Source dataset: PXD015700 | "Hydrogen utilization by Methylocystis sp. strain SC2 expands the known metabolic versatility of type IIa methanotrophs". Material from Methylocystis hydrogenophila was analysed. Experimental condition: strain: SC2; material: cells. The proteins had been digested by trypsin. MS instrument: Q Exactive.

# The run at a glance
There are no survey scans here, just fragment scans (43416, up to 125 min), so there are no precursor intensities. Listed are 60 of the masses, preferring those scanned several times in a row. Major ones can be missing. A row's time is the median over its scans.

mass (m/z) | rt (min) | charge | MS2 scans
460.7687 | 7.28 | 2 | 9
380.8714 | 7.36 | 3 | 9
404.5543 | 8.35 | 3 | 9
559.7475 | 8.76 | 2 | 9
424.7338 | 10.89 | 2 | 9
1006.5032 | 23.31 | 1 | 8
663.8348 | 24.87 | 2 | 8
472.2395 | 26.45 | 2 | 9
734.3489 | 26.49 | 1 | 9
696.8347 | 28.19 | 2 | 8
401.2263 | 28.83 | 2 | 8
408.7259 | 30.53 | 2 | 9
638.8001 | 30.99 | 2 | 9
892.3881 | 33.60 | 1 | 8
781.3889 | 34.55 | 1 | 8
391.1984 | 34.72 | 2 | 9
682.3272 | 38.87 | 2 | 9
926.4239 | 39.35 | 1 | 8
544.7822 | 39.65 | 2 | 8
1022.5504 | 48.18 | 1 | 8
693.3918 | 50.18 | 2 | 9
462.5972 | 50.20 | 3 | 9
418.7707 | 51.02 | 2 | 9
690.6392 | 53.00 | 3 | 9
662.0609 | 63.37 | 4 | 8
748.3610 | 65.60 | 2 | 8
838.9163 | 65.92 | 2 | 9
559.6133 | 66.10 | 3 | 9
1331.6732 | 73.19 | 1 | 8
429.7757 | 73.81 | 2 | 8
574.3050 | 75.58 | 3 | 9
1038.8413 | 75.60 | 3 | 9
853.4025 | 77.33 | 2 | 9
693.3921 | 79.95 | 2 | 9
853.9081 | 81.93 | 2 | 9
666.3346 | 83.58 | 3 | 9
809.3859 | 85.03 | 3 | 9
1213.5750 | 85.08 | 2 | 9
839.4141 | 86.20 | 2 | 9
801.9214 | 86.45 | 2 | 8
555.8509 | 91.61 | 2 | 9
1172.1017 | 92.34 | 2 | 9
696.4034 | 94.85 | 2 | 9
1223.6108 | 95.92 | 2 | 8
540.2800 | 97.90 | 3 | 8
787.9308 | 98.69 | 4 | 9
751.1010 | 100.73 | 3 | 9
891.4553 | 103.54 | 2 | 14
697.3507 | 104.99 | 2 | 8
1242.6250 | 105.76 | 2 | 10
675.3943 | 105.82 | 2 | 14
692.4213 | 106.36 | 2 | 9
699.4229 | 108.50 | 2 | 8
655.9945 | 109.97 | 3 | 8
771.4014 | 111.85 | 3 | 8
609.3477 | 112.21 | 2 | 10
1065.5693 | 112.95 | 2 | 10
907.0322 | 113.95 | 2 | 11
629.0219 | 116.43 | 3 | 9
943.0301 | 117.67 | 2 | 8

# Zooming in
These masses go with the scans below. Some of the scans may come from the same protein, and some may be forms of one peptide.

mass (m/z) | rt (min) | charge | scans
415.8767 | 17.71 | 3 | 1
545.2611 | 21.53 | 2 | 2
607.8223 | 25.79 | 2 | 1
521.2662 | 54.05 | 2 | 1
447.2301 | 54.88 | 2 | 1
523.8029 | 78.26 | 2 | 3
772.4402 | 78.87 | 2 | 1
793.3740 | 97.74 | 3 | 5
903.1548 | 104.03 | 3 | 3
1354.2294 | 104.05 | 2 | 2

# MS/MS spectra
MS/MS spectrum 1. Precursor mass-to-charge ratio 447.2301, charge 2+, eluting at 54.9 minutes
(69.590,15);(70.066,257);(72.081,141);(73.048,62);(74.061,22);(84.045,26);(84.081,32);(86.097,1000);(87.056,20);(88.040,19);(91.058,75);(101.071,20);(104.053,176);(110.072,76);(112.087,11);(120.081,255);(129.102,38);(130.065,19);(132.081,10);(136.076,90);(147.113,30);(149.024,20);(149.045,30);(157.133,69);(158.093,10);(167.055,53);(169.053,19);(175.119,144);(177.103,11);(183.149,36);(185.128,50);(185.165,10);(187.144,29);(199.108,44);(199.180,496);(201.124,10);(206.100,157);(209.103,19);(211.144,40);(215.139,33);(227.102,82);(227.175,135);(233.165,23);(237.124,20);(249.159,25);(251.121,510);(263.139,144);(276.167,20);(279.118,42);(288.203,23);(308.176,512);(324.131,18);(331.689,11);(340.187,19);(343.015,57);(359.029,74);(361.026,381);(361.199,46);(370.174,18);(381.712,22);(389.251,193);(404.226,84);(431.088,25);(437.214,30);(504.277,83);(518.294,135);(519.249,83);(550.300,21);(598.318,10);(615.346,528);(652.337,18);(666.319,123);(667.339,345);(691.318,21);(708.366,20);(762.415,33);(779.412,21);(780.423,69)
Assigned peaks:
ion	m/z
y1	175.119
y2	276.167
y3	389.251
y4	518.294
y5	615.346
y5++	308.176
y6	762.415
y6++	381.712
b2	279.118
y1-NH3	158.093
y5-NH3	598.318
a2	251.121
int IT-CO	187.144
int PE-CO	199.108
int IT	215.139
int PE	227.102
int PEI	340.187
imm(P)	70.066
imm(T)	74.061
imm(E-H2O)	84.045
imm(L/I)	86.097
imm(M)	104.053
imm(R-NH3)	112.087
imm(F)	120.081
Potential peptides:
* MFPEITR	99%

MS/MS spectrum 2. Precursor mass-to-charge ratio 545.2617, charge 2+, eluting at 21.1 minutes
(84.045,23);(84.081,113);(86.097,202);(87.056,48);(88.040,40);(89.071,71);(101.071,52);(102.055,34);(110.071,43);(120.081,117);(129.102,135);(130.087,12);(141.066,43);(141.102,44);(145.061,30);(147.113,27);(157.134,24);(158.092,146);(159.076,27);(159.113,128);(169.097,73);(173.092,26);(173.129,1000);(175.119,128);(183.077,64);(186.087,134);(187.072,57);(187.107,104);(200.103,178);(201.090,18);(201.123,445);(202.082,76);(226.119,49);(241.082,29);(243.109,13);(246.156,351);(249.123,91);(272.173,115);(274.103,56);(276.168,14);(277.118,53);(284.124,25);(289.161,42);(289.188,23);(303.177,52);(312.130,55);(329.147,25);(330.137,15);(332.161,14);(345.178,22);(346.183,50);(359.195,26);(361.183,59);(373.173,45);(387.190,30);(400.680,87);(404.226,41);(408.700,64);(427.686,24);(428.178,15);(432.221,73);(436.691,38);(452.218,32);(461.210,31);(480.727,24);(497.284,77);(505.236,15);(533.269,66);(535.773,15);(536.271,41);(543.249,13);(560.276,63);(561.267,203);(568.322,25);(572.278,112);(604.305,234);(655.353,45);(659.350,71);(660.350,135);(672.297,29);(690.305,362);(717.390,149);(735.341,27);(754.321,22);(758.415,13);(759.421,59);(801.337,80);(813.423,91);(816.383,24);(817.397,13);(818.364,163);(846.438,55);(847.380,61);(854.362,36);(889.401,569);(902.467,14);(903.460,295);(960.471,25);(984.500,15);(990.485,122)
Assigned peaks:
ion	m/z
y1	175.119
y2	246.156
y3	361.183
y4	432.221
y5	561.267
y6	690.305
y7	818.364
y8	889.401
b2	201.123
y1-NH3	158.092
y5-H2O	543.249
y6-H2O	672.297
y7-NH3	801.337
y7-H2O++	400.680
y8-NH3++	436.691
a2	173.129
int AD-CO	159.076
int AD	187.072
int AQ	200.103
int AQE	329.147
imm(E-H2O)	84.045
imm(L/I)	86.097
imm(D)	88.040
imm(Q)	101.071
imm(E)	102.055
Potential peptides:
* SIAQEEADAR	99%
Likely co-fragmented peptide: VSGEIAEQTR (2+, m/z 545.28): b2 187.107, y2 276.168, b4 373.173, y3 404.226, y4 533.269, y5 604.305, y6 717.390, y8 903.460, y9 990.485

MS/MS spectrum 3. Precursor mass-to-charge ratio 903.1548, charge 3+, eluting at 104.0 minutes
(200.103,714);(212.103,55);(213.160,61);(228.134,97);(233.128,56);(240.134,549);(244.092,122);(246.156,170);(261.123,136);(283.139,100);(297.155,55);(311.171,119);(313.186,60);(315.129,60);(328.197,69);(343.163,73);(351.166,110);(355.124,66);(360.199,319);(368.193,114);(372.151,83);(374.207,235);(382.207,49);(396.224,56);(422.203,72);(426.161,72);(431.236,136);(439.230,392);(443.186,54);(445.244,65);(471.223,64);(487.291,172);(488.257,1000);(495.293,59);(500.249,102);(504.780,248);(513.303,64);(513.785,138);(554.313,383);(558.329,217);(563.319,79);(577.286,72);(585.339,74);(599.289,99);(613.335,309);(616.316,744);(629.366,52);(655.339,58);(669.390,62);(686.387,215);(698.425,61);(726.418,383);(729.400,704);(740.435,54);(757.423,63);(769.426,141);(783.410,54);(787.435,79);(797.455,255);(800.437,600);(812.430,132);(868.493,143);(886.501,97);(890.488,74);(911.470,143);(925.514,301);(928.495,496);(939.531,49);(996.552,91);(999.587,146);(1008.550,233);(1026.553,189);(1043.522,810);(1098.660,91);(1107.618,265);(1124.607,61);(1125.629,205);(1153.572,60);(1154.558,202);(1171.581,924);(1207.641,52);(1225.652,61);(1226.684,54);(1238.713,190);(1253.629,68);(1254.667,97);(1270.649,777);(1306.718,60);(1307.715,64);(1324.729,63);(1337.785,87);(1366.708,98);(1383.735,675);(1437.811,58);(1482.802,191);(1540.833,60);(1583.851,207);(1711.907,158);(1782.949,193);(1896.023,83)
Assigned peaks:
ion	m/z
y2	246.156
y3	360.199
y4	431.236
y5	488.257
y6	616.316
y7	729.400
y8	800.437
y9	928.495
y10	1043.522
y11	1171.581
y12	1270.649
y13	1383.735
y14	1482.802
y15	1583.851
y16	1711.907
y17	1782.949
y18	1896.023
b2	200.103
b3	297.155
b4	368.193
b5	439.230
b8	812.430
b9	925.514
b10	996.552
b11	1124.607
b12	1225.652
b13	1324.729
b14	1437.811
y6-NH3	599.289
y8-NH3	783.410
y9-NH3	911.470
y11-H2O	1153.572
y11-NH3	1154.558
y11-H2O++	577.286
y12-NH3	1253.629
y13-NH3	1366.708
b4-NH3	351.166
b5-NH3	422.203
b12-H2O	1207.641
b13-H2O	1306.718
int VI	213.160
int VQ	228.134
int PY-CO	233.128
int PAA	240.134
int QD	244.092
int PY	261.123
int LAQ	313.186
int DQA	315.129
int VQD	343.163
int QDQ	372.151
int PYL	374.207
int QDQA	443.186
int APYL	445.244
int VQDQ	471.223
int PYLL	487.291
int PAAPY	500.249
int PYLLA	558.329
int PAAPYL	613.335
int PYLLAQ	686.387
b13-H2O isotope	1307.715
Potential peptides:
* AQPAAPYLLAQTVIVQDQALQGANAR	99%

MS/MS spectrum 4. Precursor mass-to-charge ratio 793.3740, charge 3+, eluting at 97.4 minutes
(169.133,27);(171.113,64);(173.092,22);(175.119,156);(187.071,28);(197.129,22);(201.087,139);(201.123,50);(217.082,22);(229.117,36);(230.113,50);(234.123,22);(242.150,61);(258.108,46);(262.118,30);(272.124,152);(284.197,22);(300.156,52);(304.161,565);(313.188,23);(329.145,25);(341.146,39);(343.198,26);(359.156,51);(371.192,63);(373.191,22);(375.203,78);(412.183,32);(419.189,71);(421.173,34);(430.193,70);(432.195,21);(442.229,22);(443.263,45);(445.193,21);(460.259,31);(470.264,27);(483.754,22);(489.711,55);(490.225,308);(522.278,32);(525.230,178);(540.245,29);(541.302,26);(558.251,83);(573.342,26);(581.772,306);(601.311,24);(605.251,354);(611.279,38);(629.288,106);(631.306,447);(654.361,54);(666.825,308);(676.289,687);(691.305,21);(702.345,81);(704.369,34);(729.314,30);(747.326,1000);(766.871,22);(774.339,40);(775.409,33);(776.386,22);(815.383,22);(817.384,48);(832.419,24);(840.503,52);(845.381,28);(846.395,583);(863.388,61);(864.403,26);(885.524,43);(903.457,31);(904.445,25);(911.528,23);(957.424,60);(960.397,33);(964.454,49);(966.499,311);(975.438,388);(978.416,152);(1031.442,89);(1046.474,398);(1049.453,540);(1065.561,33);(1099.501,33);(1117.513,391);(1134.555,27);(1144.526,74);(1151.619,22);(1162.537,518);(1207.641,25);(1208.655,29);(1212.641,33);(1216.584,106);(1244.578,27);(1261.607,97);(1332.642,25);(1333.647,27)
Assigned peaks: nothing assigned
Potential peptides: unassigned

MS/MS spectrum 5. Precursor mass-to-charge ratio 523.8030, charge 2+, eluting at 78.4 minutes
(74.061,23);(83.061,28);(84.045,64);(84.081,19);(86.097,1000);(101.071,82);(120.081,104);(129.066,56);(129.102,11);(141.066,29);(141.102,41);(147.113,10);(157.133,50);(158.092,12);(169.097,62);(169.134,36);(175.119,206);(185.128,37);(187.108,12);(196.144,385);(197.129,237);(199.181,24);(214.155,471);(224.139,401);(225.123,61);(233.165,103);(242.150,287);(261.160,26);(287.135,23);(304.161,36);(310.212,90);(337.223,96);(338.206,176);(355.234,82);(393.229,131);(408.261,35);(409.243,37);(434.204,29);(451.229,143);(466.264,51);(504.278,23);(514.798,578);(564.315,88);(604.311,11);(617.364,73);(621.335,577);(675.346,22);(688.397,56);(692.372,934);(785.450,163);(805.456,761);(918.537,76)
Assigned peaks:
ion	m/z
y1	175.119
y2	304.161
y3	451.229
y4	564.315
y5	621.335
y6	692.372
y7	805.456
y8	918.537
b2	242.150
b3	355.234
y1-NH3	158.092
y2-NH3	287.135
y3-NH3	434.204
y5-NH3	604.311
y6-NH3	675.346
b2-H2O	224.139
b2-NH3	225.123
b3-H2O	337.223
b3-NH3	338.206
b4-H2O	408.261
b4-NH3	409.243
b5-NH3	466.264
a1	101.071
a2	214.155
precursor-H2O++	514.798
int AG	129.066
int IA-CO	157.133
int IA	185.128
imm(E-H2O)	84.045
imm(L/I)	86.097
imm(F)	120.081
Potential peptides:
* QLIAGLFER	99%
Likely co-fragmented peptide: IFPALDITR (2+, m/z 523.31): b2 261.160, y4 504.278, y5 617.364, y6 688.397, y7 785.450

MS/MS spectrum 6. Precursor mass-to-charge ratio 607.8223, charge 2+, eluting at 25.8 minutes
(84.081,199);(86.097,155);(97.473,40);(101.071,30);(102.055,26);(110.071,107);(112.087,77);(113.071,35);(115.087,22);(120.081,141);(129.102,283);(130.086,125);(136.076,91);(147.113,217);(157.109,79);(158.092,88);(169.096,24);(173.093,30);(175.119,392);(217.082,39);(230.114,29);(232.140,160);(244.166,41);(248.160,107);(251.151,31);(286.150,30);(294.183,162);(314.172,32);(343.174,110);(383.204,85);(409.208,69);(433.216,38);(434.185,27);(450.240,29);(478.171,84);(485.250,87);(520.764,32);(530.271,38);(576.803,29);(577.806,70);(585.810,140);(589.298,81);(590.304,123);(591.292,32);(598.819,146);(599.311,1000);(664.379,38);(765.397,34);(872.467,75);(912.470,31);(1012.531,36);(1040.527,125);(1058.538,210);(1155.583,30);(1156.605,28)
Assigned peaks:
ion	m/z
y1	175.119
y4	450.240
y6	664.379
y8	872.467
y10	1058.538
b3	343.174
b7	765.397
b7++	383.204
b8	912.470
b9++	485.250
b10	1040.527
b10++	520.764
y1-H2O	157.109
y1-NH3	158.092
y3-NH3	286.150
y4-NH3	433.216
a10	1012.531
precursor-H2O++	598.819
precursor-NH3++	599.311
imm(L/I)	86.097
imm(E)	102.055
imm(H)	110.071
imm(R-NH3)	112.087
imm(F)	120.081
Potential peptides:
* RGEAHTLFGAR	99%

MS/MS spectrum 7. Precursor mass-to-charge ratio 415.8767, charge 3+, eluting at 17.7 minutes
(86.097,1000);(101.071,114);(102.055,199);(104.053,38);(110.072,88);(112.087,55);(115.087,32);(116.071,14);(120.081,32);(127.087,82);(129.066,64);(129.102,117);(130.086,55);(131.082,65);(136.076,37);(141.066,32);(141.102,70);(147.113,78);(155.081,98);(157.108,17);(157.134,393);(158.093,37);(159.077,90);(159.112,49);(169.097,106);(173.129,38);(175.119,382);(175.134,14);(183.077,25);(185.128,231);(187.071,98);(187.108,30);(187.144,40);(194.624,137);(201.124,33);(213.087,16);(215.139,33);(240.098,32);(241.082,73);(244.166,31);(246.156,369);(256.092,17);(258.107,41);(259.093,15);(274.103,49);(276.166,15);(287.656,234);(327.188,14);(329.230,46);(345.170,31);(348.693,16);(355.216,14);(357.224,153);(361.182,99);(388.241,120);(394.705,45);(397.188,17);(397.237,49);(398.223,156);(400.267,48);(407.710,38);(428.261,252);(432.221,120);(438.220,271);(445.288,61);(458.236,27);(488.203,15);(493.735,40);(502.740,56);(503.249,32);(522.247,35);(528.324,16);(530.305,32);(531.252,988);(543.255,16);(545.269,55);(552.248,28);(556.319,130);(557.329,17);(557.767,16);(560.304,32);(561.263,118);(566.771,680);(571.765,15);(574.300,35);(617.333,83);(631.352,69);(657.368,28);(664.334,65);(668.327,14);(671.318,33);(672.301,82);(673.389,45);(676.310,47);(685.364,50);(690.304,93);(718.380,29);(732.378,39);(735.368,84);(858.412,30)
Compared with scan 2, this peptide measures about 156.10 Da heavier. The peaks in common include scan 2's y1, y2, y3, y4, y5 and y6. Moved by the same mass: that scan's b2 to 357.224 (b3 here).
Assigned peaks:
ion	m/z
y1	175.119
y2	246.156
y3	361.182
y4	432.221
y5	561.263
y6	690.304
y10++	545.269
b3	357.224
b4	428.261
b5	556.319
b6	685.364
b7++	407.710
y1-H2O	157.108
y1-NH3	158.093
y5-H2O	543.255
y6-H2O	672.301
a3	329.230
a4	400.267
a5	528.324
a6	657.368
int ADA	258.107
imm(L/I)	86.097
imm(Q)	101.071
imm(E)	102.055
imm(R-NH3)	112.087
Potential peptides:
* RSIAQEEADAR	99%

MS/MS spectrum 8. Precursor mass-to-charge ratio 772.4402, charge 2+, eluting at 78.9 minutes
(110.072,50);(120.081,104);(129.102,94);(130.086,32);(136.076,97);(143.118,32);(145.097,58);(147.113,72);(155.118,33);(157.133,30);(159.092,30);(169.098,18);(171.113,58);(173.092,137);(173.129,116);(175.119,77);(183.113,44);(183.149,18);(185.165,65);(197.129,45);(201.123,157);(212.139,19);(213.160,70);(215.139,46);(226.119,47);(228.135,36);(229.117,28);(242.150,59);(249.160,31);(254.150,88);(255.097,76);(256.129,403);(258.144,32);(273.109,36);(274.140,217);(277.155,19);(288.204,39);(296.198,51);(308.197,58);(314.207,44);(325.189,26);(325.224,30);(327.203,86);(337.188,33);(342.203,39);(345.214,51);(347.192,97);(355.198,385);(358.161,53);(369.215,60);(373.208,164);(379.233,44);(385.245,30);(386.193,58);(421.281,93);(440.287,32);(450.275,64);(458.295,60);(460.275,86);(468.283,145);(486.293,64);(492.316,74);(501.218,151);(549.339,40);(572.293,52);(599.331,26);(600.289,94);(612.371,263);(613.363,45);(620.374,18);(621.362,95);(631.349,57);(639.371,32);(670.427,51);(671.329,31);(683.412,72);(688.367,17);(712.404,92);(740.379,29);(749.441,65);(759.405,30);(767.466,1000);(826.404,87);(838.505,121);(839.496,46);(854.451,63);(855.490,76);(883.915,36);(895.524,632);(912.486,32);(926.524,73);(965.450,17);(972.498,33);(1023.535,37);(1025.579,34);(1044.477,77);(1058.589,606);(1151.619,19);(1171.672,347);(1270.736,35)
Assigned peaks:
ion	m/z
y1	147.113
y3	347.192
y4	460.275
y7	767.466
y8	838.505
y9	895.524
y10	1058.589
y11	1171.672
y12	1270.736
b2	173.092
b3	274.140
b4	373.208
b5	486.293
y1-H2O	129.102
y1-NH3	130.086
y2-H2O	258.144
b3-H2O	256.129
b4-H2O	355.198
b5-H2O	468.283
b6-H2O	631.349
b7-H2O	688.367
b8-H2O	759.405
a2	145.097
a4	345.214
a5	458.295
int AP	169.098
int TV-CO	173.129
int TV-H2O	183.113
int VL-CO	185.165
int TV	201.123
int VL	213.160
int GAP	226.119
int LY-CO	249.160
int LY	277.155
int TVL-H2O	296.198
int PPL	308.197
int TVL	314.207
int APPL	379.233
int ATVL	385.245
int PPLI	421.281
int PPLIA	492.316
int PPLIAE	621.362
imm(Y)	136.076
Potential peptides:
* TATVLYGAPPLIAEK	99%

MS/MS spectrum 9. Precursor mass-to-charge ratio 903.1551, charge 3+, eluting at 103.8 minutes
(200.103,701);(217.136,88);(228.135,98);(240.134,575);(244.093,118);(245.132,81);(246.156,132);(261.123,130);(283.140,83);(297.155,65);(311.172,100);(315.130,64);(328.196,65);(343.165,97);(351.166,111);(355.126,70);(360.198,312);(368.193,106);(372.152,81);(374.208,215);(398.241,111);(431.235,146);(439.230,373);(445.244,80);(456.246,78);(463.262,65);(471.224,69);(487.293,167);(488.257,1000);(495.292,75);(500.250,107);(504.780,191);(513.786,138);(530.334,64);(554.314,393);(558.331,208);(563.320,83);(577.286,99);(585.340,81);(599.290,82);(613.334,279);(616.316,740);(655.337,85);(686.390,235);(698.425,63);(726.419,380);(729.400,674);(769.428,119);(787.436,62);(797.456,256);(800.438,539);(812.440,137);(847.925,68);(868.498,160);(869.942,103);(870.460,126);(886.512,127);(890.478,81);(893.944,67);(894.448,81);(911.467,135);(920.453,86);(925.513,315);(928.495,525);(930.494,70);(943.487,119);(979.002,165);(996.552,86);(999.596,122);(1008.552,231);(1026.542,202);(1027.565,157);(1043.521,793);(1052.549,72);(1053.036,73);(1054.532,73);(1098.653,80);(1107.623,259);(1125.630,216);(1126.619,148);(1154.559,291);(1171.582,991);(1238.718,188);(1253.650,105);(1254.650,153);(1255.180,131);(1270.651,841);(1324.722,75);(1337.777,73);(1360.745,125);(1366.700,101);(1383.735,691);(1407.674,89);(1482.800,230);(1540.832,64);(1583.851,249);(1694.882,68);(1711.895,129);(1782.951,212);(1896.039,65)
The same precursor as scan 3 and at about the same time. The peaks in common include scan 3's y11, y12, y13, y14, y15, y16, y17 and y18.
Assigned peaks:
ion	m/z
y2	246.156
y3	360.198
y4	431.235
y5	488.257
y6	616.316
y7	729.400
y8	800.438
y9	928.495
y10	1043.521
y11	1171.582
y12	1270.651
y13	1383.735
y14	1482.800
y15	1583.851
y16	1711.895
y17	1782.951
y18	1896.039
b2	200.103
b3	297.155
b4	368.193
b5	439.230
b9	925.513
b10	996.552
b13	1324.722
y6-NH3	599.290
y9-NH3	911.467
y11-NH3	1154.559
y11-H2O++	577.286
y13-NH3	1366.700
y16-NH3	1694.882
b4-NH3	351.166
int VQ	228.135
int PAA	240.134
int QD	244.093
int PY	261.123
int DQA	315.130
int QDQ	372.152
int PYL	374.208
int APYL	445.244
int IVQD	456.246
int PYLL	487.293
int PAAPY	500.250
int PYLLA	558.331
int PAAPYL	613.334
int PYLLAQ	686.390
Potential peptides:
* AQPAAPYLLAQTVIVQDQALQGANAR	99%

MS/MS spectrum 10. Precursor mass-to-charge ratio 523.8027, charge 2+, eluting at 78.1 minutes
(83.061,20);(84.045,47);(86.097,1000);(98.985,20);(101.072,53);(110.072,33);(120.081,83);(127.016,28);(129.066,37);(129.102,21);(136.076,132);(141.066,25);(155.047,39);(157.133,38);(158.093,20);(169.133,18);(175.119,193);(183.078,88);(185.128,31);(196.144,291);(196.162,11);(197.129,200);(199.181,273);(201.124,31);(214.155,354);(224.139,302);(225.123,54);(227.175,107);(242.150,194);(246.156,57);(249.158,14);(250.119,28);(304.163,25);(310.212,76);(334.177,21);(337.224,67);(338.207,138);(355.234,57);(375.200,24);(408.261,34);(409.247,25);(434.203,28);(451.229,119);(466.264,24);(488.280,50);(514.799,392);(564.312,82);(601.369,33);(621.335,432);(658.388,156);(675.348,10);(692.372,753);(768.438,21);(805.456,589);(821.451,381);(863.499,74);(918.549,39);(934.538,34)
The same precursor as scan 5 and at about the same time. Shared peaks include that scan's y1, y2, y3, y4, y5, y6, y7 and y8.
Assigned peaks:
ion	m/z
y1	175.119
y2	304.163
y3	451.229
y4	564.312
y5	621.335
y6	692.372
y7	805.456
y8	918.549
b2	242.150
b3	355.234
y1-NH3	158.093
y3-NH3	434.203
y6-NH3	675.348
b2-H2O	224.139
b2-NH3	225.123
b3-H2O	337.224
b3-NH3	338.207
b4-H2O	408.261
b4-NH3	409.247
b5-NH3	466.264
a1	101.072
a2	214.155
precursor-H2O++	514.799
int AG	129.066
int IA-CO	157.133
int IA	185.128
int LI-CO	199.181
int LI	227.175
imm(E-H2O)	84.045
imm(L/I)	86.097
imm(F)	120.081
Potential peptides:
* QLIAGLFER	99%

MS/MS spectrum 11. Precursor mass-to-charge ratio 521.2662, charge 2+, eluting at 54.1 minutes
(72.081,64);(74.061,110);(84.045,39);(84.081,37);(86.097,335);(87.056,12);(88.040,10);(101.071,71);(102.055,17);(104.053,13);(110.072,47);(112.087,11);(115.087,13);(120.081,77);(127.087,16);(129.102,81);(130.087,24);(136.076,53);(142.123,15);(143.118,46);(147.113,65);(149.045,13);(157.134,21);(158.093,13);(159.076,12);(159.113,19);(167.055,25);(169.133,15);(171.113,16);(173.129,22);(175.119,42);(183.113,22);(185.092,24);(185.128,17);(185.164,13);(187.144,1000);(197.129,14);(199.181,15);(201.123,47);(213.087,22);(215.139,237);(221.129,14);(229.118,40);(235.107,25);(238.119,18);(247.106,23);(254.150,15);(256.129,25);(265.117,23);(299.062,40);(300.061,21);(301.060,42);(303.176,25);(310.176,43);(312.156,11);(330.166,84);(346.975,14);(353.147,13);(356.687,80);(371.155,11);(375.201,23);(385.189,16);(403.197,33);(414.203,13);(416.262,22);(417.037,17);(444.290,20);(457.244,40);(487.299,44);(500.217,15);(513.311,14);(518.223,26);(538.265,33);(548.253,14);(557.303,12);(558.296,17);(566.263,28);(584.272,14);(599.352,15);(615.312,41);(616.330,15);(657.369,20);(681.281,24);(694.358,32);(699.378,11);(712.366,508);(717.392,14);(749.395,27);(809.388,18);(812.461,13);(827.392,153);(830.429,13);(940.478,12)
Assigned peaks:
ion	m/z
y1	147.113
y2	310.176
y3	457.244
y4	558.296
y5	615.312
y6	712.366
y6++	356.687
y7	827.392
y7++	414.203
y8	940.478
b2	215.139
b3	330.166
y1-H2O	129.102
y1-NH3	130.087
y6-H2O	694.358
y7-H2O	809.388
b2-H2O	197.129
b3-H2O	312.156
a1	74.061
a2	187.144
int GT	159.076
int DP-CO	185.092
int LD-CO	201.123
int DP	213.087
int LD	229.118
int PGT-H2O	238.119
int PGT	256.129
int DPGT	371.155
int PGTF	403.197
int PGTFY	566.263
imm(K-NH3)	84.081
imm(L/I)	86.097
imm(D)	88.040
imm(F)	120.081
imm(Y)	136.076
Potential peptides:
* TLDPGTFYK	50%
* TIDPGTFYK	50%
The sequence fits with Ile and with Leu.

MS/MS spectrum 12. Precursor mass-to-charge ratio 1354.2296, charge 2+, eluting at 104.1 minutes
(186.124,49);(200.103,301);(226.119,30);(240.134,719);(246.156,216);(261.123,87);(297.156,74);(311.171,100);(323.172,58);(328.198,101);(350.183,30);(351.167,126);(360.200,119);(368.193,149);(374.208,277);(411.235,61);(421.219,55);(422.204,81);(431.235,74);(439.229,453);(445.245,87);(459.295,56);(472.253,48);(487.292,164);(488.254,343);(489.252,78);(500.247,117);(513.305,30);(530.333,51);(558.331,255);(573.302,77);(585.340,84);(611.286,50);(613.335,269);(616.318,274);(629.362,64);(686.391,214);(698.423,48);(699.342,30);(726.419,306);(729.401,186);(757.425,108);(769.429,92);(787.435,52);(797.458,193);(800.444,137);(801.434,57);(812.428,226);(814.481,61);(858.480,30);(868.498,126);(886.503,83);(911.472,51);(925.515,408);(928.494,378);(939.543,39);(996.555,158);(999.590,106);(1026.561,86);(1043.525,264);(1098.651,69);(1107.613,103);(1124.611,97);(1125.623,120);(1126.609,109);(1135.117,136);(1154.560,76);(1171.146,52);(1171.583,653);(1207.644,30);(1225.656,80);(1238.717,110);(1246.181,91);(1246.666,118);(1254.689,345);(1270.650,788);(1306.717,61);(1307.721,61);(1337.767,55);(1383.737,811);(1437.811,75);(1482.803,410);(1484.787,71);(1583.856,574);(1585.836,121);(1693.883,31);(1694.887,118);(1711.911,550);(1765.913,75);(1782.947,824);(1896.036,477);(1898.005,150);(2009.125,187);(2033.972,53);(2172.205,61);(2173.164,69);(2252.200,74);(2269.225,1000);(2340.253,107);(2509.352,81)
Same neutral mass as scan 9, in a different charge state and at about the same time. The peaks in common include that scan's y11, y12, y13, y14, y15, y16, y17 and y18.
Assigned peaks:
ion	m/z
y2	246.156
y3	360.200
y4	431.235
y5	488.254
y6	616.318
y7	729.401
y8	800.444
y9	928.494
y10	1043.525
y11	1171.583
y12	1270.650
y13	1383.737
y14	1482.803
y15	1583.856
y16	1711.911
y17	1782.947
y18	1896.036
y19	2009.125
y21	2269.225
y21++	1135.117
y22	2340.253
y24++	1254.689
b2	200.103
b3	297.156
b4	368.193
b5	439.229
b7	699.342
b8	812.428
b9	925.515
b10	996.555
b11	1124.611
b12	1225.656
b14	1437.811
y9-NH3	911.472
y11-NH3	1154.560
y16-H2O	1693.883
y16-NH3	1694.887
y17-NH3	1765.913
y21-NH3	2252.200
y21-NH3++	1126.609
y24-NH3++	1246.181
b4-H2O	350.183
b4-NH3	351.167
b5-H2O	421.219
b5-NH3	422.204
b12-H2O	1207.644
b13-H2O	1306.717
a5	411.235
int QP	226.119
int PAA	240.134
int PY	261.123
int PYL	374.208
int APYL	445.245
int PYLL	487.292
int PAAPY	500.247
int PYLLA	558.331
int PAAPYL	613.335
int PYLLAQ	686.391
b11 isotope	1125.623
b13-H2O isotope	1307.721
Potential peptides:
* AQPAAPYLLAQTVIVQDQALQGANAR	99%

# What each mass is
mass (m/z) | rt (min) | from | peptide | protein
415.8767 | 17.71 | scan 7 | RSIAQEEADAR | ABC transporter substrate-binding protein (A0ABX6EIX9)
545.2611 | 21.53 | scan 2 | SIAQEEADAR | ABC transporter substrate-binding protein (A0ABX6EIX9)
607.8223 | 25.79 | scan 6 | RGEAHTLFGAR | GNAT family N-acetyltransferase (A0ABX6EKG3)
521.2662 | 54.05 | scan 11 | TLDPGTFYK (I or L uncertain) | ABC transporter substrate-binding protein (A0ABX6EIX9)
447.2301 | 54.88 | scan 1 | MFPEITR | GNAT family N-acetyltransferase (A0ABX6EKG3)
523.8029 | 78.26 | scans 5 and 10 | QLIAGLFER | DUF2076 domain-containing protein (A0A3G8M6B8)
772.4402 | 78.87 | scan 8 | TATVLYGAPPLIAEK | ABC transporter substrate-binding protein (A0ABX6EIX9)
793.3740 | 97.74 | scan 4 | no label | -
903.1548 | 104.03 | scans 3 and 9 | AQPAAPYLLAQTVIVQDQALQGANAR | DUF2076 domain-containing protein (A0A3G8M6B8)
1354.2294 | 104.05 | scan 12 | AQPAAPYLLAQTVIVQDQALQGANAR | DUF2076 domain-containing protein (A0A3G8M6B8)

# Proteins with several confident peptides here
- Scans 1 and 6: 2 peptides of GNAT family N-acetyltransferase (F7D13_13070, A0ABX6EKG3, Methylocystis rosea). These scans cover residues 1-7 and 183-193 of its 200 residues.
- Scans 2, 7, 8 and 11: 4 peptides of ABC transporter substrate-binding protein (F7D13_04605, A0ABX6EIX9, Methylocystis rosea). These scans cover residues 155-169, 282-292 and 312-320 of its 327 residues.
- Scans 3, 5, 9, 10 and 12: 2 peptides of DUF2076 domain-containing protein (EHO51_07965, A0A3G8M6B8, Methylocystis rosea). These scans cover residues 7-15 and 38-63 of its 246 residues.